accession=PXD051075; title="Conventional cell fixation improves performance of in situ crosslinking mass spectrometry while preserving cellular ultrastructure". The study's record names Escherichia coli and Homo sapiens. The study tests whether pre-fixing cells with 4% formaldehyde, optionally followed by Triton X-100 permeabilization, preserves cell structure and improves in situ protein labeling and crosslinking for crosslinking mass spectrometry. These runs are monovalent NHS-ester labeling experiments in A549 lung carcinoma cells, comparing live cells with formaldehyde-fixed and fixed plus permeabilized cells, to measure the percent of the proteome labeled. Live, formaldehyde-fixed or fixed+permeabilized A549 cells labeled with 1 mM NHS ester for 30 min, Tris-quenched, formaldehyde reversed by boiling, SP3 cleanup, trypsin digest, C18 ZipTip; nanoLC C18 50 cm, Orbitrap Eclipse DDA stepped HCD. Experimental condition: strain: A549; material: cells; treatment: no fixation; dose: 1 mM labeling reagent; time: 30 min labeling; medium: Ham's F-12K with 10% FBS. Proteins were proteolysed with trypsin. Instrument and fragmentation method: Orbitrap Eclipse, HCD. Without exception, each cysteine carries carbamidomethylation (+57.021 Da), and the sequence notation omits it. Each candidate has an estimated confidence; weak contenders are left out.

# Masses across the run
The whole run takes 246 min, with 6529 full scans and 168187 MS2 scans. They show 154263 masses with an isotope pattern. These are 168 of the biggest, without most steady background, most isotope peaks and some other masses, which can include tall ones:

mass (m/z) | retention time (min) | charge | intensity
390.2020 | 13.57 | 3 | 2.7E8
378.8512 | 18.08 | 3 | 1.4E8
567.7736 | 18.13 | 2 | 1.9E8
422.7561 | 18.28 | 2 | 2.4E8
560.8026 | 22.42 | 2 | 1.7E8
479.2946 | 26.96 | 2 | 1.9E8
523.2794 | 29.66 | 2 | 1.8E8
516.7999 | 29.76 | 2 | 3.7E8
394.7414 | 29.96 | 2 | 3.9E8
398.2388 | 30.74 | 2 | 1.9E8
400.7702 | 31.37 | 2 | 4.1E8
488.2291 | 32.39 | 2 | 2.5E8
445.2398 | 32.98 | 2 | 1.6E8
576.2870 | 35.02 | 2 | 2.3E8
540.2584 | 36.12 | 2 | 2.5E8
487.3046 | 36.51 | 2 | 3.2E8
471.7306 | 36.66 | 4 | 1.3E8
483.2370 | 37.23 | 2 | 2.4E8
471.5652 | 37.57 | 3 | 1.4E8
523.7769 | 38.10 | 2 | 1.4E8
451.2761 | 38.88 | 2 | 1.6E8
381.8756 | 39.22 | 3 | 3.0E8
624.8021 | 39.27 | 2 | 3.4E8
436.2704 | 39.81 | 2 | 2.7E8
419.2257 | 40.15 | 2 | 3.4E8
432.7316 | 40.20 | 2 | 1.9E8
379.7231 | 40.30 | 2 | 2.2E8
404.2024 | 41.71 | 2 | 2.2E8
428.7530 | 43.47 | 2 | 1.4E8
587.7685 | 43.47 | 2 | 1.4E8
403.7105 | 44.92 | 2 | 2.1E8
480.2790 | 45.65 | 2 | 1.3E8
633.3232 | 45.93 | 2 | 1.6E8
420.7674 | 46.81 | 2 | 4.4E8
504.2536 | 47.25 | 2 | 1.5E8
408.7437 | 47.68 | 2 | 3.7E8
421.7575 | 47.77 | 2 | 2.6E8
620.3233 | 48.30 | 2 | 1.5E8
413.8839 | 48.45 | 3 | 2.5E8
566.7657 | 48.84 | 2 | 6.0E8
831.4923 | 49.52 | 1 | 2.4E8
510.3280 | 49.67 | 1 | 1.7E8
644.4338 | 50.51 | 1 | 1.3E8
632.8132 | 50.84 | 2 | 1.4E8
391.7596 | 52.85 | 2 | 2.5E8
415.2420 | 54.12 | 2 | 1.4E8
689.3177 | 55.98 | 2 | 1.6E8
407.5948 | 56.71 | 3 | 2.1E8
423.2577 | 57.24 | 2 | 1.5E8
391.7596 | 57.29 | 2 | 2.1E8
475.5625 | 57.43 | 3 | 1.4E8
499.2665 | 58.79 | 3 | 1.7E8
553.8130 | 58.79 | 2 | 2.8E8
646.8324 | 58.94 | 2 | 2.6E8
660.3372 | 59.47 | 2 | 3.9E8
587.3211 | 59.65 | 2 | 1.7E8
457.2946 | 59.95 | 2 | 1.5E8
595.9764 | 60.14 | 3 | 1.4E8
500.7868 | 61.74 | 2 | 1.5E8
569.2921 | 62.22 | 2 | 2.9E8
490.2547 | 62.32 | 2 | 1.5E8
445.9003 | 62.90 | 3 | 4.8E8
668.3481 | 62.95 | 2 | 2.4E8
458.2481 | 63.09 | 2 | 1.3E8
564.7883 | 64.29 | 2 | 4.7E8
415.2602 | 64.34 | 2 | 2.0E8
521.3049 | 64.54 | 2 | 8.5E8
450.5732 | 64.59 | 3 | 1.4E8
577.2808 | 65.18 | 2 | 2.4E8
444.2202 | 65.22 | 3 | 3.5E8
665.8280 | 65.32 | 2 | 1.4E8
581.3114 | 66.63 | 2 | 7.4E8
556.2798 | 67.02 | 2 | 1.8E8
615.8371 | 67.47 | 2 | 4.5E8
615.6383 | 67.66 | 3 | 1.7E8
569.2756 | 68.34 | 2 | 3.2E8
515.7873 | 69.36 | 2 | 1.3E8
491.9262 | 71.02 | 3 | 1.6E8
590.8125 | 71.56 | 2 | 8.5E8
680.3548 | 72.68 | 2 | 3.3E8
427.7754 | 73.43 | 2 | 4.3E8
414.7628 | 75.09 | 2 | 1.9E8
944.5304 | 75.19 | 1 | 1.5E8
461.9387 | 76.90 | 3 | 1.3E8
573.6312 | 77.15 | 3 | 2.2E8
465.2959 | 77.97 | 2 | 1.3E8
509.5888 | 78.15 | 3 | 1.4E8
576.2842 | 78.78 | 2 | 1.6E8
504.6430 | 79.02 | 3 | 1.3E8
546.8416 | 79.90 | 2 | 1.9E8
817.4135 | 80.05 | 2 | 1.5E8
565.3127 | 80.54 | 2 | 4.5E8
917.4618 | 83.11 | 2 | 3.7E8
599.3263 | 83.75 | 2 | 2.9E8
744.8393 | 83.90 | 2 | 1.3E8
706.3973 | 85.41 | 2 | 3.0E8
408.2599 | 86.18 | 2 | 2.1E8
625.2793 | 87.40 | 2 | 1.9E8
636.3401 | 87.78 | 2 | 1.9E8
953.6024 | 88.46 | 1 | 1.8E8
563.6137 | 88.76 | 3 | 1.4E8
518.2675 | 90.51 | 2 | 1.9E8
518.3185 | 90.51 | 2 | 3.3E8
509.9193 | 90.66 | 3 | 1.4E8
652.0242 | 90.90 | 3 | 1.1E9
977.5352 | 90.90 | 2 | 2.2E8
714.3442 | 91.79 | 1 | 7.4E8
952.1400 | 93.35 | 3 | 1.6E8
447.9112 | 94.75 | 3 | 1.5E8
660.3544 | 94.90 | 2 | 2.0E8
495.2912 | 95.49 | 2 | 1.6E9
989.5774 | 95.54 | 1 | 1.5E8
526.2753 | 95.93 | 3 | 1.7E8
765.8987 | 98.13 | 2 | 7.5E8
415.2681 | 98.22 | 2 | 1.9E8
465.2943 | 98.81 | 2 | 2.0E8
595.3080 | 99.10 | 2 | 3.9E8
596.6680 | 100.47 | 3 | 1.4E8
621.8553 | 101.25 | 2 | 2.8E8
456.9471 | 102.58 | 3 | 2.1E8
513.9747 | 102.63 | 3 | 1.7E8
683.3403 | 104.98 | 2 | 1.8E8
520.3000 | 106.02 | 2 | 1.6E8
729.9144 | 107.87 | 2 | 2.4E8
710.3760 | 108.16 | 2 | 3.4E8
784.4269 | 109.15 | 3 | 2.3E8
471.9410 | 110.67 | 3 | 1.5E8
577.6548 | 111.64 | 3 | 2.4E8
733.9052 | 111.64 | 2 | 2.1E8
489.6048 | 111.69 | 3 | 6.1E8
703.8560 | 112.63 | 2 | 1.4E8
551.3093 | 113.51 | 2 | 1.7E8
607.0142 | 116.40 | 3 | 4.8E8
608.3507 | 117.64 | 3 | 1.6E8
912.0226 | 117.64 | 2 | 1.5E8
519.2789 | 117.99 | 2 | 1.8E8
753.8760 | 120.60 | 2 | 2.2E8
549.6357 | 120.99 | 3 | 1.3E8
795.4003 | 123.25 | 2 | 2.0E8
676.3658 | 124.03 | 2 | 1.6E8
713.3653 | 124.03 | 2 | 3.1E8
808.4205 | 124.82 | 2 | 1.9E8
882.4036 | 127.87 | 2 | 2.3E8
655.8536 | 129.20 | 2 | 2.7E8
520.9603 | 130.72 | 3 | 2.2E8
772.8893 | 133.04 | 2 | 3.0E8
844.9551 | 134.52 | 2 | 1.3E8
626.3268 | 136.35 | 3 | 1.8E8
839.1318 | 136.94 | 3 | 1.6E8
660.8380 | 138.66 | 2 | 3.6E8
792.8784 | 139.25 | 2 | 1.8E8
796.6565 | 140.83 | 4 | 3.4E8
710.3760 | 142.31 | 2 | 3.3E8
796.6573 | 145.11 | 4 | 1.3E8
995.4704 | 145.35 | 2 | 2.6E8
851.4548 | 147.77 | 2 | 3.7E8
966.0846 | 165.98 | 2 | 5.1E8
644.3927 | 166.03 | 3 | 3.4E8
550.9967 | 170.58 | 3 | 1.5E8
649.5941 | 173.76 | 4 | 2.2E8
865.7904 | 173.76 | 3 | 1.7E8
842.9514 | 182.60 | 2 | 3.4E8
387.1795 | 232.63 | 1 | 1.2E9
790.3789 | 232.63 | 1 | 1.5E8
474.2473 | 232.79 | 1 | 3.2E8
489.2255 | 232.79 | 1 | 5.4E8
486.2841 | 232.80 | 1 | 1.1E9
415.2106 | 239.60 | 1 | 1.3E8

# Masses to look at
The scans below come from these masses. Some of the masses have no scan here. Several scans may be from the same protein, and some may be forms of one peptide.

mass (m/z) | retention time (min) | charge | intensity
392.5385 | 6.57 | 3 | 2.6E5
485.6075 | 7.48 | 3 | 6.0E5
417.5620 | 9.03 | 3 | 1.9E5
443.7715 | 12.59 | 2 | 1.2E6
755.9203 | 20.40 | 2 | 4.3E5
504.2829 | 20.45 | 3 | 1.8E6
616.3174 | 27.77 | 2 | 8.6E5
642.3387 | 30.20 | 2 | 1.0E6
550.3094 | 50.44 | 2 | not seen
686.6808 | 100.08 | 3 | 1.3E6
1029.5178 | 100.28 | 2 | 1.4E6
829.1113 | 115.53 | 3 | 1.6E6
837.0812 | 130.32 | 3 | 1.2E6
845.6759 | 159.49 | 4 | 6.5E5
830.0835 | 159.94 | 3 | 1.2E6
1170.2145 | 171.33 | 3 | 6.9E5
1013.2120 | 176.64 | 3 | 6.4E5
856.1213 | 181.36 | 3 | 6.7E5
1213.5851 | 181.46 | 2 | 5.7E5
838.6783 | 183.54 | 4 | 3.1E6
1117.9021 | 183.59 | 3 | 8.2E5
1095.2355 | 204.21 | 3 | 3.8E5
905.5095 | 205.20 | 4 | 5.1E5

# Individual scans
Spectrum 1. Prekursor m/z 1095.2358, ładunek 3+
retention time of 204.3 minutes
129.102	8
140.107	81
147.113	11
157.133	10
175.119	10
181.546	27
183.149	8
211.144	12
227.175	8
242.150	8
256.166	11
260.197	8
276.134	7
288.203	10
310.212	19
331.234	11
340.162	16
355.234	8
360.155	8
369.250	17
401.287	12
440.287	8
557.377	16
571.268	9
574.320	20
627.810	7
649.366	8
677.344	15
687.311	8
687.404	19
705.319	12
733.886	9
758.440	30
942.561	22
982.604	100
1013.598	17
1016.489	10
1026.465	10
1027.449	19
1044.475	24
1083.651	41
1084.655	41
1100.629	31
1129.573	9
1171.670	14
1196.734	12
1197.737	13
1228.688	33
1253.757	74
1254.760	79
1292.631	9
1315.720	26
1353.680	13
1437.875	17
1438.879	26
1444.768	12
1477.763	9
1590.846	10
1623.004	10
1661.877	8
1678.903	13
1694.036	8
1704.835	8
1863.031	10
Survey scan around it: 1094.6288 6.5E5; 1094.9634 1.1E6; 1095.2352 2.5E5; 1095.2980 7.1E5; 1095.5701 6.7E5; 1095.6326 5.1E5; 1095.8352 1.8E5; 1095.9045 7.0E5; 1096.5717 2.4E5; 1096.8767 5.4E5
Ion assignments: y1 at 147.113; y2 at 260.197; y3 at 331.234; y5 at 574.320; y6 at 687.404; y7 at 758.440; y8 at 942.561; y9 at 1013.598; y10 at 1100.629; y11 at 1171.670; y12 at 1228.688; y13 at 1315.720; y14 at 1444.768; y16 at 1704.835; b2 at 276.134; b6 at 705.319; b9 at 1044.475; b12 at 1353.680; y1-H2O at 129.102; b6-H2O at 687.311; b9-H2O at 1026.465; b9-NH3 at 1027.449; internal PLV at 310.212; internal PNQ at 340.162; internal K[+56.0262]AL at 369.250; internal AK[+56.0262]AL at 440.287; internal PNQPLV at 649.366
Sequences that fit:
1. QFIDSNPNQPLVILEMESGASAK[+56.0262]ALNEALK (90%)

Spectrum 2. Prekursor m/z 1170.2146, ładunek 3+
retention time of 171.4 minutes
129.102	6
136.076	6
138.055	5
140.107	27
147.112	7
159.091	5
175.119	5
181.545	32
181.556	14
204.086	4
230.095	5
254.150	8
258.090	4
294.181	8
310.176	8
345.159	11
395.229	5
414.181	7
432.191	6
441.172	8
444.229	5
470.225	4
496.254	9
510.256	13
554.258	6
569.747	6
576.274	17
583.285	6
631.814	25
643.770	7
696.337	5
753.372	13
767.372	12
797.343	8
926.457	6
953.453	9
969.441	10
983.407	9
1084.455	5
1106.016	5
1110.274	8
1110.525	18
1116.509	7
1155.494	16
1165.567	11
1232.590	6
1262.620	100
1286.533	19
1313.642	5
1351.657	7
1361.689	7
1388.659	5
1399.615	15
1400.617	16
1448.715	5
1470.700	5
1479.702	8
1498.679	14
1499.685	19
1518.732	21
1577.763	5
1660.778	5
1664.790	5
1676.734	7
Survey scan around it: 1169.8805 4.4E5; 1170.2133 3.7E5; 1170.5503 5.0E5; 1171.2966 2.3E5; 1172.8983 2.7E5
Ion assignments: y1 at 147.112; y2 at 310.176; y3 at 496.254; y5 at 753.372; y7 at 969.441; y9 at 1165.567; y9^2+ at 583.285; y10 at 1262.620; y10^2+ at 631.814; y11 at 1361.689; y12 at 1448.715; y13 at 1577.763; y14 at 1664.790; b4 at 441.172; b5 at 554.258; b7 at 797.343; b9 at 983.407; b10 at 1084.455; b11 at 1155.494; b12 at 1286.533; b12^2+ at 643.770; b13 at 1399.615; b14 at 1498.679; y1-H2O at 129.102; internal VPP at 294.181; internal CK[+56.0262] at 345.159; internal PPVT at 395.229; internal CK[+56.0262]S-H2O at 414.181; internal CK[+56.0262]S at 432.191; internal VCK[+56.0262] at 444.229; internal PPVTD at 510.256; internal PPVTDW at 696.337; Y immonium at 136.076; W immonium at 159.091; b13 iso1 at 1400.617; b14 iso1 at 1499.685
Sequences that fit:
1. SSEHINEGETAMLVCK[+56.0262]SESVPPVTDWAWYK isolated at M+2 (90%)

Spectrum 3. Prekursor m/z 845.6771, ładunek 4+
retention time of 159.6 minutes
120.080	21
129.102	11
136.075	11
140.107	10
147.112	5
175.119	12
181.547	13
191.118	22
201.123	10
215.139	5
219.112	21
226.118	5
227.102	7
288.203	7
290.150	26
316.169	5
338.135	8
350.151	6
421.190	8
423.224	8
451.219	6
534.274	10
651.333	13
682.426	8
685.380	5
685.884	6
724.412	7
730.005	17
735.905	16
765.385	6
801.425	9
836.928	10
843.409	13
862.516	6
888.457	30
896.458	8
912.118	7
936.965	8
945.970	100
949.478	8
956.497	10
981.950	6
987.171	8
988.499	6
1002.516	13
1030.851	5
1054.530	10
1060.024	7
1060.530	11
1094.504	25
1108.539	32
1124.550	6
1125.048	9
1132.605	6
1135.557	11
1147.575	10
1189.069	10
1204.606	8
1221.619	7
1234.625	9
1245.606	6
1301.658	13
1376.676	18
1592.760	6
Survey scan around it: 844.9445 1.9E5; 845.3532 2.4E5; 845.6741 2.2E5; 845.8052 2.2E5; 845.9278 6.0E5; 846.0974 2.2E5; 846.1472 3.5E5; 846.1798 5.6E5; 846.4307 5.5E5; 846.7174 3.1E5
Ion assignments: y1 at 175.119; y2 at 288.203; y6 at 682.426; y13^2+ at 685.380; y14^2+ at 735.905; y15^2+ at 801.425; y17^2+ at 888.457; y18^2+ at 945.970; y19^2+ at 1002.516; y20^2+ at 1060.024; y21^2+ at 1124.550; y22^2+ at 1189.069; y23^2+ at 1245.606; y26^3+ at 949.478; y27^3+ at 987.171; y28^3+ at 1030.851; y29^3+ at 1054.530; b2 at 219.112; b3 at 290.150; b4 at 421.190; b5 at 534.274; b10 at 1132.605; b12 at 1376.676; y18-H2O^2+ at 936.965; a2 at 191.118; internal VT at 201.123; internal TL at 215.139; internal AMI at 316.169; internal FAM at 350.151; F immonium at 120.080; y13^2+ iso1 at 685.884; y20^2+ iso1 at 1060.530; y21^2+ iso1 at 1125.048
Sequences that fit:
1. AFAMIIDKLEEDIS[+27.9949]SSMTNSTAASRPPVTLR (85%)

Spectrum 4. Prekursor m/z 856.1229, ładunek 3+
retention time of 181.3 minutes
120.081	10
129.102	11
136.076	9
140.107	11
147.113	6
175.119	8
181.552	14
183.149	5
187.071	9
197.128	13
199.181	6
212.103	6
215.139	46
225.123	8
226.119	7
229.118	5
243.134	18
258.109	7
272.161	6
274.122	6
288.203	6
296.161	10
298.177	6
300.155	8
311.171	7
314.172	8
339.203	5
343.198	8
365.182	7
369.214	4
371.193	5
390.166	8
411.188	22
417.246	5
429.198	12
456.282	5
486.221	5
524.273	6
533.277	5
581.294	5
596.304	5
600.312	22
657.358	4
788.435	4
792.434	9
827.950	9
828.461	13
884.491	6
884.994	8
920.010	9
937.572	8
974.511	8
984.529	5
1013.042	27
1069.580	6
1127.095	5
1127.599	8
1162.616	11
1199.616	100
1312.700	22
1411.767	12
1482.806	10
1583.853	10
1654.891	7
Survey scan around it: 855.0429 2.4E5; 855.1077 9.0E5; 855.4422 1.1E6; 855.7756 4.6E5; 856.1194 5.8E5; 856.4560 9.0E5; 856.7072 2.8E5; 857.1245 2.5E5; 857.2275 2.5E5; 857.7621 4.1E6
Ion assignments: y1 at 175.119; y2 at 288.203; y3 at 417.246; y7 at 974.511; y9 at 1199.616; y9^2+ at 600.312; y10 at 1312.700; y11 at 1411.767; y12 at 1482.806; y13 at 1583.853; y13^2+ at 792.434; y14 at 1654.891; y14^2+ at 827.950; y15^2+ at 884.491; y16^2+ at 920.010; y17^2+ at 984.529; y18^2+ at 1013.042; y19^2+ at 1069.580; y20^2+ at 1127.095; y21^2+ at 1162.616; b2 at 243.134; b3 at 314.172; b4 at 429.198; b2-H2O at 225.123; b3-H2O at 296.161; b4-H2O at 411.188; b5-H2O at 524.273; b6-H2O at 581.294; a2 at 215.139; internal AD at 187.071; internal PQ at 226.119; internal DL at 229.118; internal GEA at 258.109; internal TAV at 272.161; internal IAD at 300.155; internal IPQ at 339.203; internal ATAV at 343.198; internal LGEA at 371.193; y15^2+ iso1 at 884.994; y20^2+ iso1 at 1127.599
Sequences that fit:
1. EIADLGEALATAVIPQWQKDELR (99%)

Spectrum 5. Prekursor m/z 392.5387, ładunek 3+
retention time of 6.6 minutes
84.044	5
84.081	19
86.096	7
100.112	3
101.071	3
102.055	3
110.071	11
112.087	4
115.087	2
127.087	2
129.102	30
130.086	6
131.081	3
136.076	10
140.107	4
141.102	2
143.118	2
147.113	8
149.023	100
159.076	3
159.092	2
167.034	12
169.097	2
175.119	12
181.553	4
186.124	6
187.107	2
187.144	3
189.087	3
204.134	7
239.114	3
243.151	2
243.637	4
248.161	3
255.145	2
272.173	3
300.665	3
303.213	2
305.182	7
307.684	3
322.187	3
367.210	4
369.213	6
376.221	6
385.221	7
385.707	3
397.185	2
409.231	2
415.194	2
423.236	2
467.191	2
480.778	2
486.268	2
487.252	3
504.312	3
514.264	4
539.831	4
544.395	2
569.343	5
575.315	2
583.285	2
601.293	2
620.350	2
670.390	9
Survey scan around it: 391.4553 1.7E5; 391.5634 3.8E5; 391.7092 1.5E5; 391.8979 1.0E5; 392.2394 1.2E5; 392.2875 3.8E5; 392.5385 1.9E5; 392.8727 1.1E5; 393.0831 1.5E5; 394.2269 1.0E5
Ion assignments: y1 at 147.113; y2 at 204.134; y3 at 305.182; y4 at 376.221; y6 at 575.315; b5 at 415.194; b6 at 514.264; b7 at 601.293; y1-H2O at 129.102; y1-NH3 at 130.086; y2-H2O at 186.124; y2-NH3 at 187.107; y5-H2O at 486.268; y5-NH3 at 487.252; y5-H2O^2+ at 243.637; b5-H2O at 397.185; b7-H2O at 583.285; Q-NH3 immonium at 84.044; K-NH3 immonium at 84.081; Q immonium at 101.071
Sequences that fit:
1. GGGKDVSAQATGK (99%)

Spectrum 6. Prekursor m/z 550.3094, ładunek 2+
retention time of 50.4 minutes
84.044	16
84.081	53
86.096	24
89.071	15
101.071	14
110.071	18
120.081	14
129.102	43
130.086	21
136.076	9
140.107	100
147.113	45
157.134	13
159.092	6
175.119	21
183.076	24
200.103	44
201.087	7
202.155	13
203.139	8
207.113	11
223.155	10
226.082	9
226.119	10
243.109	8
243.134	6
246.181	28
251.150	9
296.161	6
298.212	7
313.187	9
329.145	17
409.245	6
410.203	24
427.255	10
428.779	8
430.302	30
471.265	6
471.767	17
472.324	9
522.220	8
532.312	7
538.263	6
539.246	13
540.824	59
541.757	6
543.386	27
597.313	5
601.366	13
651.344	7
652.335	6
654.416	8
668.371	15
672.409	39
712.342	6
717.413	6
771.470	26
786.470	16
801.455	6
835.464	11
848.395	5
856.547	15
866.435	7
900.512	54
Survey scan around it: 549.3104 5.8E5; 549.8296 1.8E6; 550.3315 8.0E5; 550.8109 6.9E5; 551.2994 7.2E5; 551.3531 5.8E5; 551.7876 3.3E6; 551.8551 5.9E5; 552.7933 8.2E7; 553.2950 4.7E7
Ion assignments: y1 at 175.119; y3 at 472.324; y4 at 601.366; y5 at 672.409; y6 at 771.470; y7 at 900.512; b2 at 200.103; b3 at 329.145; b2-NH3 at 183.076; b4-H2O at 410.203; internal ELK[+56.0262]-H2O at 409.245; internal ELK[+56.0262] at 427.255; E-H2O immonium at 84.044; L/I immonium at 86.096; Q immonium at 101.071
Sequences that fit:
1. AQEVAELK[+56.0262]R (90%)

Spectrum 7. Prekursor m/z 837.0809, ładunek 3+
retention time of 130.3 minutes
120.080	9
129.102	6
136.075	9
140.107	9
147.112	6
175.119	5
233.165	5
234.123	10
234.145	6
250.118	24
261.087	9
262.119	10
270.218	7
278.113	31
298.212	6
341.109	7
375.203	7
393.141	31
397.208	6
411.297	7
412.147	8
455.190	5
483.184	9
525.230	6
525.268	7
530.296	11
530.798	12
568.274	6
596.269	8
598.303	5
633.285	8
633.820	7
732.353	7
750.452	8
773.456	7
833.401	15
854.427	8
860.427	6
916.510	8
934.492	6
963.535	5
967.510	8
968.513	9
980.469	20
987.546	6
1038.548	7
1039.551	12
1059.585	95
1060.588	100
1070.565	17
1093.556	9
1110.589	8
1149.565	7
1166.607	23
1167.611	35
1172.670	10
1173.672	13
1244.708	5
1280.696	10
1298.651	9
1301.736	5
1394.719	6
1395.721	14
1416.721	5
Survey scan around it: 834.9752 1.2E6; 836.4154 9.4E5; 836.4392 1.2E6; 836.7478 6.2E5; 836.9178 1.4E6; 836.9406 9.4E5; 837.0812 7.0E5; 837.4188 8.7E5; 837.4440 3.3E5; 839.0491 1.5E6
Ion assignments: y1 at 147.112; y6 at 633.285; y7 at 732.353; y8 at 833.401; y9 at 980.469; y10 at 1093.556; y1-H2O at 129.102; b10-H2O^2+ at 598.303; b11-H2O^2+ at 633.820; a2 at 233.165; F immonium at 120.080
Sequences that fit:
1. LFK[+56.0262]MHSPQTSAMLFTVDNEAGK isolated at M+1 (40%)

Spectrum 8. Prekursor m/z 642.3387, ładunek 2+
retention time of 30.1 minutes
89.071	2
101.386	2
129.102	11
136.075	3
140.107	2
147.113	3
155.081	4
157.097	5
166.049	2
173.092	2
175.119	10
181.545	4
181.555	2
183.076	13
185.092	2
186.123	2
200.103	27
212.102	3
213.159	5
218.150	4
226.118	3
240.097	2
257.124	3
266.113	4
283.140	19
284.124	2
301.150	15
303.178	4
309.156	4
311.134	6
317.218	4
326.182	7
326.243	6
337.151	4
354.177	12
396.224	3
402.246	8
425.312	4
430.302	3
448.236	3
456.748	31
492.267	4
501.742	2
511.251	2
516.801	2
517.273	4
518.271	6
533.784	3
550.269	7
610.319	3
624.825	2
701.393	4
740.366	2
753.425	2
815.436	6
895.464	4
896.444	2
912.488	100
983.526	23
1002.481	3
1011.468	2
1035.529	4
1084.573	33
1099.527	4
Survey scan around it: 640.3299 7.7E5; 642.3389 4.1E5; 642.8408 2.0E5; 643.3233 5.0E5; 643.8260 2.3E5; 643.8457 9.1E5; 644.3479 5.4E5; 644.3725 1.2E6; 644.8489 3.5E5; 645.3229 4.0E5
Ion assignments: y1 at 175.119; y2 at 303.178; y3 at 402.246; y4 at 517.273; y5 at 701.393; y6 at 815.436; y7 at 912.488; y7^2+ at 456.748; y8 at 983.526; y8^2+ at 492.267; y9 at 1084.573; b2 at 200.103; b3 at 301.150; y7-NH3 at 895.464; y7-NH3^2+ at 448.236; y9-H2O^2+ at 533.784; b2-NH3 at 183.076; b3-H2O at 283.140; b3-NH3 at 284.124; b4-H2O at 354.177; internal TA-H2O at 155.081; internal TA at 173.092; internal PN at 212.102; internal PNK[+56.0262] at 396.224; internal PNK[+56.0262]D at 511.251; internal PNK[+56.0262]DV at 610.319
Sequences that fit:
1. AQTAPNK[+56.0262]DVQR (90%)

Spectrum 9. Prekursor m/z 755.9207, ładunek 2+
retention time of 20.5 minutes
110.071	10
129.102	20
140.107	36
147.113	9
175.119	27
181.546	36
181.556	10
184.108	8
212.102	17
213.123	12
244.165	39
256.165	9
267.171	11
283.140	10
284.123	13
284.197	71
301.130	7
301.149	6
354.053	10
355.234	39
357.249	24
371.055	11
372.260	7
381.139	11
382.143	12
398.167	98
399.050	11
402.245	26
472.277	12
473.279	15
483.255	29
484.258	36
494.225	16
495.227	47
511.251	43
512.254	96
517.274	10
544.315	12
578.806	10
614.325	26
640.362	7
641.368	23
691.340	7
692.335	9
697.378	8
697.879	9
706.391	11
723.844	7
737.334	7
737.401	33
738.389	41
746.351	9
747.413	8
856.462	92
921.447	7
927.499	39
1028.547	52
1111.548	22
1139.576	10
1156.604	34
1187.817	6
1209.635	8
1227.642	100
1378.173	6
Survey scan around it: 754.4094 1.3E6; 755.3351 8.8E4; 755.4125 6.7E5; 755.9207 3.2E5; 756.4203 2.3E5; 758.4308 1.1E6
Relative to scan 8, this peptide measures about 227.16 Da heavier. Shared peaks include scan 8's y1, y3 and y4.
Ion assignments: y1 at 175.119; y3 at 402.245; y4 at 517.274; y7 at 856.462; y8 at 927.499; y9 at 1028.547; y10 at 1156.604; y10^2+ at 578.806; y11 at 1227.642; y11^2+ at 614.325; y12^2+ at 706.391; b2 at 284.197; b3 at 355.234; y10-NH3 at 1139.576; y11-H2O at 1209.635; y12-H2O^2+ at 697.378; y12-NH3^2+ at 697.879; b2-NH3 at 267.171; parent-NH3^2+ at 747.413; internal APN at 283.140; internal AQT at 301.149
Sequences that fit:
1. VK[+56.0262]AQTAPNKDVQR (90%)

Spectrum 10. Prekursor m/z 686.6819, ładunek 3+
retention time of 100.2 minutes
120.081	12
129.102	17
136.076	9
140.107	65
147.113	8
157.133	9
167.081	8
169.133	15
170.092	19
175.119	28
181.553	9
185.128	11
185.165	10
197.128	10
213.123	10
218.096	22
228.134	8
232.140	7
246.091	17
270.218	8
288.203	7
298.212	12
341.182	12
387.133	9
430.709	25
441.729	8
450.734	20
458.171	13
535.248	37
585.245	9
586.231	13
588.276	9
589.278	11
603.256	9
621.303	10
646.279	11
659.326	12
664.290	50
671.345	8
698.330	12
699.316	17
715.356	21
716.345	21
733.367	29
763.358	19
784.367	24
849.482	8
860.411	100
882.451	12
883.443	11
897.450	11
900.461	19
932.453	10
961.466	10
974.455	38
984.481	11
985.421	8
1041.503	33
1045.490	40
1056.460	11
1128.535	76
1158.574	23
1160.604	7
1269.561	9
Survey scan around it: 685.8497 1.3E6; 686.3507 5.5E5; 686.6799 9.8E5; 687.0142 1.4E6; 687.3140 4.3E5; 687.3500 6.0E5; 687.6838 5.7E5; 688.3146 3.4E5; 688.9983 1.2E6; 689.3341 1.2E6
Ion assignments: y1 at 175.119; y5 at 535.248; y6 at 664.290; y7 at 763.358; y8 at 860.411; y8^2+ at 430.709; y9 at 974.455; y10 at 1045.490; y11 at 1158.574; b6 at 603.256; b7 at 716.345; b8 at 900.461; b8^2+ at 450.734; y6-H2O at 646.279; b4-NH3 at 387.133; b5-NH3 at 458.171; b6-H2O at 585.245; b6-NH3 at 586.231; b7-H2O at 698.330; b7-NH3 at 699.316; b8-H2O at 882.451; b8-NH3 at 883.443; b8-H2O^2+ at 441.729; internal IA-CO at 157.133; internal PV-CO at 169.133; internal IA at 185.128; internal PV at 197.128; internal IK[+56.0262]-CO at 270.218; internal IK[+56.0262] at 298.212
Sequences that fit:
1. QMSGAQIK[+56.0262]IANPVEGSTDR (90%)

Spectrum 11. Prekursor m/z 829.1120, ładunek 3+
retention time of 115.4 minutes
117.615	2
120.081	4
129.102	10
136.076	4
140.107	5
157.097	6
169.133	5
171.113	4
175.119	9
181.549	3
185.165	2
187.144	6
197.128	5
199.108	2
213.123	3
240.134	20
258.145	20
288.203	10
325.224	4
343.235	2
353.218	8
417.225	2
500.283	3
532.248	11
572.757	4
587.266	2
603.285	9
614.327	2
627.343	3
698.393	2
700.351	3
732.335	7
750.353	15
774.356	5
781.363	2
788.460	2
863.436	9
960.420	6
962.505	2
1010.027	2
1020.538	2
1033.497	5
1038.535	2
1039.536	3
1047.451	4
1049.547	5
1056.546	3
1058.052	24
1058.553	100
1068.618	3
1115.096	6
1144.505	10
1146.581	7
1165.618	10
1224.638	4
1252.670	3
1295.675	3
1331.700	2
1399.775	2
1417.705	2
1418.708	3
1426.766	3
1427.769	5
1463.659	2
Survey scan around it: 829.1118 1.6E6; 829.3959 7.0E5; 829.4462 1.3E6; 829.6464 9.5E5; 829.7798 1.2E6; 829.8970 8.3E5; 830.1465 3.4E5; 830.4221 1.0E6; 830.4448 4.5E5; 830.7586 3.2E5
Ion assignments: y1 at 175.119; y5 at 532.248; y6 at 603.285; y7 at 750.353; y8 at 863.436; y9 at 962.505; y11 at 1146.581; y14 at 1417.705; y19^2+ at 1058.052; b2 at 157.097; b3 at 258.145; b9 at 1068.618; b13 at 1426.766; y7-H2O at 732.335; y14-H2O^2+ at 700.351; y19-NH3^2+ at 1049.547; b3-H2O at 240.134; b4-H2O at 353.218; a2 at 129.102; internal PV-CO at 169.133; internal PV at 197.128; internal PYR at 417.225; internal PYRPK[+56.0262] at 698.393; F immonium at 120.081; Y immonium at 136.076; y14 iso1 at 1418.708; b13 iso1 at 1427.769
Sequences that fit:
1. GVTIPYRPK[+56.0262]PSSSPVIFAGGQDR (85%)

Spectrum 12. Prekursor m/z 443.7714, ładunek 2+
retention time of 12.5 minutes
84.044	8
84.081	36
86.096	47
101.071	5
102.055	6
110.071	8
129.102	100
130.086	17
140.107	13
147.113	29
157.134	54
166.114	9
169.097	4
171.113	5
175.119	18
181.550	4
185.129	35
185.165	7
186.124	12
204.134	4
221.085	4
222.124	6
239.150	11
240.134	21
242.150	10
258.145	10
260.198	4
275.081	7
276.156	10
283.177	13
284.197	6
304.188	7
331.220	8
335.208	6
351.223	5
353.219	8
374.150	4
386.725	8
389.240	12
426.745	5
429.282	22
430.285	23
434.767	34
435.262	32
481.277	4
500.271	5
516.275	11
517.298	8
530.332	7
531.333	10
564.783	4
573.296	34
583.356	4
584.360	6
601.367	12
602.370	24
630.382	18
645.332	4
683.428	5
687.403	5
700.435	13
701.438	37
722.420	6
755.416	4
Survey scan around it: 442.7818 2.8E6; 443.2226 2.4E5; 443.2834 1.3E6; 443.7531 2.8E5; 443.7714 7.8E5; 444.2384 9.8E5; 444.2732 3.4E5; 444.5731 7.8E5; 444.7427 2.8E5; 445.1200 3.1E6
Ion assignments: y1 at 147.113; y2 at 276.156; y3 at 389.240; y4 at 517.298; y5 at 630.382; y1-H2O at 129.102; y1-NH3 at 130.086; y2-H2O at 258.145; y4-NH3 at 500.271; b2-H2O at 239.150; b2-NH3 at 240.134; b3-NH3 at 353.219; b4-NH3 at 481.277; b6-H2O at 722.420; a1 at 101.071; parent-H2O^2+ at 434.767; parent-NH3^2+ at 435.262; E-H2O immonium at 84.044; K-NH3 immonium at 84.081; L/I immonium at 86.096; E immonium at 102.055
Sequences that fit:
1. QKLQLEK (90%)

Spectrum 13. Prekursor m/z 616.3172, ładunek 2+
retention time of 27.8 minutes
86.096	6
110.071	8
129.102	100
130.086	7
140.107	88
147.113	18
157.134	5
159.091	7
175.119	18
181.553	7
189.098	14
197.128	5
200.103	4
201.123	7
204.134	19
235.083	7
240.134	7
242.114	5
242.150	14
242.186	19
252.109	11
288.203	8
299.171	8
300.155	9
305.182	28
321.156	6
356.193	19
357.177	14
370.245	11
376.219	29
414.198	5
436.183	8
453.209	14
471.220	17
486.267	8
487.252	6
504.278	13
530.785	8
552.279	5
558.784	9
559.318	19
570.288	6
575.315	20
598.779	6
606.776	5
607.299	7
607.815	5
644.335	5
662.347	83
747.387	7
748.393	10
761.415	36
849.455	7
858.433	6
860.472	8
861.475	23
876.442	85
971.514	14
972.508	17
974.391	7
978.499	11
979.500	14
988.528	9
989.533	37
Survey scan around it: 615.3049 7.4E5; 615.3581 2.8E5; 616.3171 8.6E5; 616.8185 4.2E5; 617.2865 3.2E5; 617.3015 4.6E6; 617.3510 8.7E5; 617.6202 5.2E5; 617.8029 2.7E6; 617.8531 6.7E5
Against scan 5, the neutral mass is about 56.03 Da heavier. The peaks in common include that scan's y1, y2, y3, y4 and y6. Shifted by that mass: that scan's b5 to 471.220, b6 to 570.288.
Ion assignments: y1 at 147.113; y2 at 204.134; y3 at 305.182; y4 at 376.219; y5 at 504.278; y6 at 575.315; y7 at 662.347; y8 at 761.415; y9 at 876.442; y10^2+ at 530.785; b4 at 356.193; b5 at 471.220; b6 at 570.288; y1-H2O at 129.102; y1-NH3 at 130.086; y5-H2O at 486.267; y5-NH3 at 487.252; y7-H2O at 644.335; y9-H2O at 858.433; b5-H2O at 453.209; b6-H2O at 552.279; internal AQ at 200.103; internal GK[+56.0262] at 242.150; internal GGK[+56.0262] at 299.171; internal K[+56.0262]D at 300.155; internal GK[+56.0262]D at 357.177; internal GGK[+56.0262]D at 414.198
Sequences that fit:
1. GGGK[+56.0262]DVSAQATGK (90%)

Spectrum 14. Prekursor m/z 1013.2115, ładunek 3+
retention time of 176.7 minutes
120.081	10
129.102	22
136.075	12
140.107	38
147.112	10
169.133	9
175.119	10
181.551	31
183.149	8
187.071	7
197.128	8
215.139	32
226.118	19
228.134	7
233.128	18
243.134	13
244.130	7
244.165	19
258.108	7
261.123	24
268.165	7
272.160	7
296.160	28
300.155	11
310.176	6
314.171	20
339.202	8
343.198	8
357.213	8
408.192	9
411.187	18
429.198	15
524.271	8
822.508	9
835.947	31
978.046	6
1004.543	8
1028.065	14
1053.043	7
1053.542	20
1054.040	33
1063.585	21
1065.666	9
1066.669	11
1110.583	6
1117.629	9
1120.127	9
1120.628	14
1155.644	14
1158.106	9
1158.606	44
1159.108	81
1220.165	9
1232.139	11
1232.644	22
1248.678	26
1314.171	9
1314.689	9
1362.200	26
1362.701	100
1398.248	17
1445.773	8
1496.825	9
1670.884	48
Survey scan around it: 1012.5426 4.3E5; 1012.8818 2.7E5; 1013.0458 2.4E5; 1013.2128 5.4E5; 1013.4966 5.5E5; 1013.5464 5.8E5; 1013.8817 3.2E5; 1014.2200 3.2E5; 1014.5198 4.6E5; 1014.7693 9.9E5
Against scan 4, this peptide measures about 471.27 Da heavier. The peaks in common include that scan's b2, b3 and b4. Moved by the same mass, divided by the ion's charge: that scan's y7 to 1445.773 (y11 here), y9 to 1670.884 (y13 here), y9^2+ to 835.947 (y13^2+ here), y13^2+ to 1028.065 (y17^2+ here), y14^2+ to 1063.585 (y18^2+ here).
Ion assignments: y1 at 147.112; y11 at 1445.773; y13 at 1670.884; y13^2+ at 835.947; y17^2+ at 1028.065; y18^2+ at 1063.585; y19^2+ at 1120.127; y20^2+ at 1155.644; y21^2+ at 1220.165; y22^2+ at 1248.678; y25^2+ at 1398.248; b2 at 243.134; b3 at 314.171; b4 at 429.198; y1-H2O at 129.102; b3-H2O at 296.160; b4-H2O at 411.187; b5-H2O at 524.271; a2 at 215.139; internal ATA-H2O at 226.118; internal ATA at 244.130; internal GEA at 258.108; internal TAV at 272.160; internal IAD at 300.155; internal IPQ at 339.202; internal ATAV at 343.198; internal ALAT at 357.213; y19^2+ iso1 at 1120.628
Sequences that fit:
1. EIADLGEALATAVIPQWQKDELRETLK (90%)

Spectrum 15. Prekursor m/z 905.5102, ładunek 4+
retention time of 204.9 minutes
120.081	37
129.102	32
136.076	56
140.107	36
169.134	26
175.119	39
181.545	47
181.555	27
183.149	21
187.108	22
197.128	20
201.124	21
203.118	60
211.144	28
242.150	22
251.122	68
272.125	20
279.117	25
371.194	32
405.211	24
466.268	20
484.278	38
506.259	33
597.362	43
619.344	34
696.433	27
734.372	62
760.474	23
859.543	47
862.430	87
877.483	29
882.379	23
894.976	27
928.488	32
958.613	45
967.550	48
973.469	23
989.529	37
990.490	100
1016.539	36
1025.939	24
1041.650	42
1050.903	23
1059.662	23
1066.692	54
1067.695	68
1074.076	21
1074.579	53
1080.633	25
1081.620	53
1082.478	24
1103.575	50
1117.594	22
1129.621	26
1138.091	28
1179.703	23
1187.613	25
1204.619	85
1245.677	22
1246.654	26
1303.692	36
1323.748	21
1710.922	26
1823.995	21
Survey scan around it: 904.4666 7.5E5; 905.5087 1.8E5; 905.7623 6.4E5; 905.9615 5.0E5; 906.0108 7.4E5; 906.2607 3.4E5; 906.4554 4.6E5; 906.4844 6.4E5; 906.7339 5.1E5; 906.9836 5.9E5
Ion assignments: y1 at 175.119; y3 at 405.211; y4 at 506.259; y5 at 619.344; y6 at 734.372; y7 at 862.430; y8 at 990.490; y9 at 1103.575; y10 at 1204.619; y11 at 1303.692; y16 at 1823.995; y19^2+ at 1081.620; b2 at 279.117; y8-NH3 at 973.469; y17-H2O^2+ at 967.550; a2 at 251.122; internal GVD at 272.125; internal PVSS at 371.194; internal PVSSL at 484.278; internal PVSSLI at 597.362; F immonium at 120.081
Sequences that fit:
1. FMPVSSLIVGVDLVPIKPLPNVVTLQQDITTER (90%)

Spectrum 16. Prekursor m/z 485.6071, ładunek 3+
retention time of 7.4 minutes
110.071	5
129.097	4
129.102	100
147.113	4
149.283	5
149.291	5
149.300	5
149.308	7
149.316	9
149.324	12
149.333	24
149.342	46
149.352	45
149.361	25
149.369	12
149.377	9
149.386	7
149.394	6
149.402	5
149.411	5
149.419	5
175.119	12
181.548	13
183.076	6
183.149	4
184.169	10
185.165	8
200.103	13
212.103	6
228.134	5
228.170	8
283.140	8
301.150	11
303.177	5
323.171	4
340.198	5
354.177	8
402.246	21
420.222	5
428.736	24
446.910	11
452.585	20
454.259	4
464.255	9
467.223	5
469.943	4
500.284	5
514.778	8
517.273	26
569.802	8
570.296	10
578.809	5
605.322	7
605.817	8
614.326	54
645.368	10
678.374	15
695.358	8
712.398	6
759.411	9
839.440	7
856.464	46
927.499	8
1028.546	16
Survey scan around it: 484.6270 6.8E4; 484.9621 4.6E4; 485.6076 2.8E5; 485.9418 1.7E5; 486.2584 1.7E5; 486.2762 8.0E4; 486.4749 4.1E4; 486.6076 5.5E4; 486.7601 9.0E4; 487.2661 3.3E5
Relative to scan 9, the neutral mass is about 56.03 Da lighter. The peaks in common include that scan's y1, y3, y4, y7, y8, y9, y10^2+ and y11^2+. Moved by the same mass, divided by the ion's charge: that scan's b2 to 228.170, y12^2+ to 678.374.
Ion assignments: y1 at 175.119; y2 at 303.177; y3 at 402.246; y4 at 517.273; y5 at 645.368; y6 at 759.411; y7 at 856.464; y7^2+ at 428.736; y8 at 927.499; y8^2+ at 464.255; y9 at 1028.546; y9^2+ at 514.778; y10^2+ at 578.809; y11^2+ at 614.326; y12^2+ at 678.374; y12^3+ at 452.585; b2 at 228.170; y7-NH3 at 839.440; y7-NH3^2+ at 420.222; y10-H2O^2+ at 569.802; y10-NH3^2+ at 570.296; y11-H2O^2+ at 605.322; y11-NH3^2+ at 605.817; internal APN at 283.140; internal AQT at 301.150; internal PNK at 340.198
Sequences that fit:
1. VKAQTAPNKDVQR (99%)

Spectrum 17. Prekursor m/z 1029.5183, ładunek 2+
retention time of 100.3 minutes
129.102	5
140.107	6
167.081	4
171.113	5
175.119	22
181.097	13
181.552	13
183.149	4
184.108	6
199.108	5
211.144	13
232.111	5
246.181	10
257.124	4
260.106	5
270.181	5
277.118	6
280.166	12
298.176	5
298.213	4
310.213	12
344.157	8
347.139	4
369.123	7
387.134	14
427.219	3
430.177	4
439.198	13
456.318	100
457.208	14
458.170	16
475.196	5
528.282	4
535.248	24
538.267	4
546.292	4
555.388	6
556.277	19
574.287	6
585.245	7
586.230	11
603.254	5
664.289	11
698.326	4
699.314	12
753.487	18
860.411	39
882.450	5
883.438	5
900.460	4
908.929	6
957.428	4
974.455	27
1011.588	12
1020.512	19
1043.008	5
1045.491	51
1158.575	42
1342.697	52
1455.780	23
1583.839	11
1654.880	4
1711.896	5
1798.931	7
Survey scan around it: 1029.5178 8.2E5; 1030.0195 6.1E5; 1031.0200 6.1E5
Same neutral mass as scan 10, at another charge and at about the same time. Shared peaks include scan 10's b8, y1, y5, y6, y8, y9, y10 and y11.
Ion assignments: y1 at 175.119; y5 at 535.248; y6 at 664.289; y8 at 860.411; y9 at 974.455; y10 at 1045.491; y11 at 1158.575; y12 at 1342.697; y13 at 1455.780; y14 at 1583.839; y15 at 1654.880; y16 at 1711.896; y17 at 1798.931; b2 at 260.106; b3 at 347.139; b5 at 475.196; b6 at 603.254; b8 at 900.460; y9-NH3 at 957.428; b4-NH3 at 387.134; b5-NH3 at 458.170; b6-H2O at 585.245; b6-NH3 at 586.230; b7-H2O at 698.326; b7-NH3 at 699.314; b8-H2O at 882.450; b8-NH3 at 883.438; a2 at 232.111; parent-H2O^2+ at 1020.512; internal GAQ at 257.124; internal IK[+56.0262] at 298.213; internal SGAQ at 344.157
Sequences that fit:
1. QMSGAQIK[+56.0262]IANPVEGSTDR (90%)

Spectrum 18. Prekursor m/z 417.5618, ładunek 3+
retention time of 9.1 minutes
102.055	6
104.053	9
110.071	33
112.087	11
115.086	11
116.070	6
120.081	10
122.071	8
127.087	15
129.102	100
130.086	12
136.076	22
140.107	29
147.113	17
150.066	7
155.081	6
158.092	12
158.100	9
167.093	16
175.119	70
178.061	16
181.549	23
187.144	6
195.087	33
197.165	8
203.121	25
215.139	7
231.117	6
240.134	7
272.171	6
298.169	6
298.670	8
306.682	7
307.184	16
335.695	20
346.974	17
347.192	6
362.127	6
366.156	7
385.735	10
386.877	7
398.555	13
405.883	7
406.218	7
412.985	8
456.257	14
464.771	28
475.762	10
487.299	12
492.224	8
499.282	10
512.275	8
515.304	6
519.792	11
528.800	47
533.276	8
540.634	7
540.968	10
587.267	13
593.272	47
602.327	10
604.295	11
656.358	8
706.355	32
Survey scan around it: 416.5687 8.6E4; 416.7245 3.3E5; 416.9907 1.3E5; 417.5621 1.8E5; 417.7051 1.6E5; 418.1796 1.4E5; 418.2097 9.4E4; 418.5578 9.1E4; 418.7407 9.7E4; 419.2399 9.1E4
Ion assignments: y1 at 175.119; y3 at 487.299; y4 at 602.327; y7^2+ at 464.771; y8^2+ at 528.800; y9^3+ at 398.555; b2 at 195.087; y1-NH3 at 158.092; y7-NH3^2+ at 456.257; y8-H2O^2+ at 519.792; a2 at 167.093; H immonium at 110.071; R-NH3 immonium at 112.087
Sequences that fit:
1. GHQGLRDQK[+56.0262]R (90%)

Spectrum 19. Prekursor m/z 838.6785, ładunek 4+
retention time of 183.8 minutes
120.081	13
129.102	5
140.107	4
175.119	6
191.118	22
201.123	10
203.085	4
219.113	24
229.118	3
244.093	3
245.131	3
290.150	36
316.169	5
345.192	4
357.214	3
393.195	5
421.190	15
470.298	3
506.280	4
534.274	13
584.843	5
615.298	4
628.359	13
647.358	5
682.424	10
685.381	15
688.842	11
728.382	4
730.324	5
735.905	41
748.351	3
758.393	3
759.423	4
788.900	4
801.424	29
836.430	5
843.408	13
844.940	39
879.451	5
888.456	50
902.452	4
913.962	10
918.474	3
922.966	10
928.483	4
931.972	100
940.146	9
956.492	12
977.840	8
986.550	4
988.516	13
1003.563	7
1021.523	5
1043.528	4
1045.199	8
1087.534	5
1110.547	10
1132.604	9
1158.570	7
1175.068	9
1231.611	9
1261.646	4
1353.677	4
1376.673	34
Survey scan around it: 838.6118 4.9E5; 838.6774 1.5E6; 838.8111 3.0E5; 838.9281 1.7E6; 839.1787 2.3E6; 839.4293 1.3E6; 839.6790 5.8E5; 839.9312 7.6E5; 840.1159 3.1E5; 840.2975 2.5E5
Relative to scan 3, the neutral mass is about 27.99 Da lighter. Recurring here: that scan's b10, b12, y1, y6, y13^2+, y14^2+, y15^2+ and y17^2+. Moved by the same mass, divided by the ion's charge: scan 3's y18^2+ to 931.972, y19^2+ to 988.516, y21^2+ to 1110.547, y22^2+ to 1175.068, y23^2+ to 1231.611.
Ion assignments: y1 at 175.119; y6 at 682.424; y11^2+ at 584.843; y12^2+ at 628.359; y13^2+ at 685.381; y14^2+ at 735.905; y15^2+ at 801.424; y16^2+ at 844.940; y17^2+ at 888.456; y18^2+ at 931.972; y19^2+ at 988.516; y21^2+ at 1110.547; y22^2+ at 1175.068; y23^2+ at 1231.611; y25^3+ at 902.452; y26^3+ at 940.146; y27^3+ at 977.840; y28^3+ at 1021.523; y29^3+ at 1045.199; b2 at 219.113; b3 at 290.150; b4 at 421.190; b5 at 534.274; b6 at 647.358; b9 at 1003.563; b10 at 1132.604; b11 at 1261.646; b12 at 1376.673; b12^2+ at 688.842; b14^2+ at 788.900; y16-NH3^2+ at 836.430; y17-H2O^2+ at 879.451; y18-H2O^2+ at 922.966; a2 at 191.118; a4 at 393.195; a5 at 506.280; internal IS at 201.123; internal AM at 203.085; internal ID at 229.118; internal MI at 245.131; internal AMI at 316.169; internal IDK at 357.214; internal IIDK at 470.298; F immonium at 120.081
Sequences that fit:
1. AFAMIIDKLEEDISSSMTNSTAASRPPVTLR (99%)

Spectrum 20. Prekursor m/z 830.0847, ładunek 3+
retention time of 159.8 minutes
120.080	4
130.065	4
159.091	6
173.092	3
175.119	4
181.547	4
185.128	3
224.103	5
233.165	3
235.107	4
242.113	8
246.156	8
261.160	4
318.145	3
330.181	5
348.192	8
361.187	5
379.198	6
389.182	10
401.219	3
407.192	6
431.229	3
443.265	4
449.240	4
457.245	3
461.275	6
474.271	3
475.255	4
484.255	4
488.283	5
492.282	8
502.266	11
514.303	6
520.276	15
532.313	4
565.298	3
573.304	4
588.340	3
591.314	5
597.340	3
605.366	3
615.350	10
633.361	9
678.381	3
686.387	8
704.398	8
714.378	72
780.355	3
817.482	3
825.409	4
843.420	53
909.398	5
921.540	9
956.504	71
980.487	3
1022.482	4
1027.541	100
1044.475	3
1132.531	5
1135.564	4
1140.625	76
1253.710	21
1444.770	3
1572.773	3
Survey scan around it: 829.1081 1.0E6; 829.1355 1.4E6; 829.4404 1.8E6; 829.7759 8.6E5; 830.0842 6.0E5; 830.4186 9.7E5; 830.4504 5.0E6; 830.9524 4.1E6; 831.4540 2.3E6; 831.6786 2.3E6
Against scan 1, the neutral mass is about 795.45 Da lighter. The peaks in common include scan 1's b9. Shifted by that mass: scan 1's y13 to 520.276 (y6 here), y16 to 909.398 (y9 here).
Ion assignments: y6 at 520.276; y8 at 780.355; y9 at 909.398; y10 at 1022.482; y11 at 1135.564; y14 at 1444.770; b9 at 1044.475; y6-H2O at 502.266; y14-NH3^2+ at 714.378; F immonium at 120.080
Sequences that fit:
1. QFIDSNPNQPLVILEMESGASAK (90%)
Probably co-isolated: ATSFLLALEPELEAR (2+), giving b2 at 173.092; y1 at 175.119; y2 at 246.156; b4 at 407.192; y4 at 488.283; b6 at 633.361; b7 at 704.398; b8 at 817.482; y7 at 843.420; y8 at 956.504; y9 at 1027.541; y10 at 1140.625; y11 at 1253.710

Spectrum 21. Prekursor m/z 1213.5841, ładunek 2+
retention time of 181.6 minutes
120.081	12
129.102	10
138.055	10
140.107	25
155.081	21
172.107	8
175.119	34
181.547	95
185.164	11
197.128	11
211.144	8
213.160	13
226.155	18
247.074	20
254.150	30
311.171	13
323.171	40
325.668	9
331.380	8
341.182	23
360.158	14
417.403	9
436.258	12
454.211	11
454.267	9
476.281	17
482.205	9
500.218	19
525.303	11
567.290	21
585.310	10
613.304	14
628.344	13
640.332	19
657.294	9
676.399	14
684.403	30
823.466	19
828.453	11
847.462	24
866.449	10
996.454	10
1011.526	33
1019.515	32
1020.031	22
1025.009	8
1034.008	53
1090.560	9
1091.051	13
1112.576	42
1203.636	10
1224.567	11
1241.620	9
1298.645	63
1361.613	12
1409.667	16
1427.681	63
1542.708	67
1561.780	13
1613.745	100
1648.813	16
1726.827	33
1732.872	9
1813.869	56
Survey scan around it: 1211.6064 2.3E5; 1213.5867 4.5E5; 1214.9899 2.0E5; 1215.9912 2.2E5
Ion assignments: y1 at 175.119; y4 at 476.281; y6 at 676.399; y7 at 823.466; y9 at 1011.526; y10 at 1112.576; y11 at 1241.620; y12 at 1298.645; y13 at 1427.681; y14 at 1542.708; y15 at 1613.745; y16 at 1726.827; y17 at 1813.869; y20^2+ at 1034.008; b2 at 247.074; b3 at 360.158; b6 at 613.304; y13-H2O at 1409.667; y20-H2O^2+ at 1025.009; b9-H2O at 866.449; a6 at 585.310; internal PG at 155.081; internal LP at 211.144; internal PGV at 254.150; internal PGVS at 341.182; internal PGVSI at 454.267; internal PGVSIA at 525.303; F immonium at 120.081
Sequences that fit:
1. MDLPGVSIADEGETGMFSLSTIR (99%)

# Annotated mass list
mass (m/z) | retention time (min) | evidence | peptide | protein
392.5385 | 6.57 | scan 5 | GGGKDVSAQATGK | AARS1
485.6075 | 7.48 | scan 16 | VKAQTAPNKDVQR | AARS1
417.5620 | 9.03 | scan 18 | GHQGLRDQK[+56.0262]R | FTSJ3
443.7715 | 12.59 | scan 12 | QKLQLEK | MYH9 (or a close relative)
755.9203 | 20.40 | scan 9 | VK[+56.0262]AQTAPNKDVQR | AARS1
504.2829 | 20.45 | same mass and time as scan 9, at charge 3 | VK[+56.0262]AQTAPNKDVQR | AARS1
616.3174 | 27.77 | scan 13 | GGGK[+56.0262]DVSAQATGK | AARS1
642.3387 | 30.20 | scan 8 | AQTAPNK[+56.0262]DVQR | AARS1
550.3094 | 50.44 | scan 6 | AQEVAELK[+56.0262]R | FTSJ3
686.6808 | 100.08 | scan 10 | QMSGAQIK[+56.0262]IANPVEGSTDR | PCBP2
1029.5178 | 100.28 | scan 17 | QMSGAQIK[+56.0262]IANPVEGSTDR | PCBP2
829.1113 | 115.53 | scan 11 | GVTIPYRPK[+56.0262]PSSSPVIFAGGQDR | PCBP2
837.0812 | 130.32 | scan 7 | LFK[+56.0262]MHSPQTSAMLFTVDNEAGK isolated at M+1 (only a guess) | AARS1, if the peptide is right
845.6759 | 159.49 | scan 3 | AFAMIIDKLEEDIS[+27.9949]SSMTNSTAASRPPVTLR | PCBP2
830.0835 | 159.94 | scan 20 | QFIDSNPNQPLVILEMESGASAK | AARS1
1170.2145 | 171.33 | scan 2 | SSEHINEGETAMLVCK[+56.0262]SESVPPVTDWAWYK isolated at M+2 | BSG
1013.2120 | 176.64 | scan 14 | EIADLGEALATAVIPQWQKDELRETLK | AARS1
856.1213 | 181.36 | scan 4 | EIADLGEALATAVIPQWQKDELR | AARS1
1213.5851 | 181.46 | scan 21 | MDLPGVSIADEGETGMFSLSTIR | FTSJ3
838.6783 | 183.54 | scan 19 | AFAMIIDKLEEDISSSMTNSTAASRPPVTLR | PCBP2
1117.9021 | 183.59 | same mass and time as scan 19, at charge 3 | AFAMIIDKLEEDISSSMTNSTAASRPPVTLR | PCBP2
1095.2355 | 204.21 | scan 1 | QFIDSNPNQPLVILEMESGASAK[+56.0262]ALNEALK | AARS1
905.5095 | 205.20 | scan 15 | FMPVSSLIVGVDLVPIKPLPNVVTLQQDITTER | FTSJ3

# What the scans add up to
- Scans 1, 4, 5, 8, 9, 13, 14, 16 and 20: 7 peptides of Alanine--tRNA ligase, cytoplasmic (AARS1, P49588). These scans cover residues 781-820, 847-876 and 931-943 of its 968 residues. Scan 7 may belong here too.
- Scans 3, 10, 11, 17 and 19: 3 peptides of Poly(rC)-binding protein 2 (PCBP2, Q15366). These scans cover residues 71-101, 177-199 and 315-333 of its 365 residues.
- Scans 6, 15, 18 and 21: 4 peptides of pre-rRNA 2'-O-ribose RNA methyltransferase FTSJ3 (FTSJ3, Q8IY81). These scans cover residues 65-97, 377-385, 405-427 and 483-492 of its 847 residues.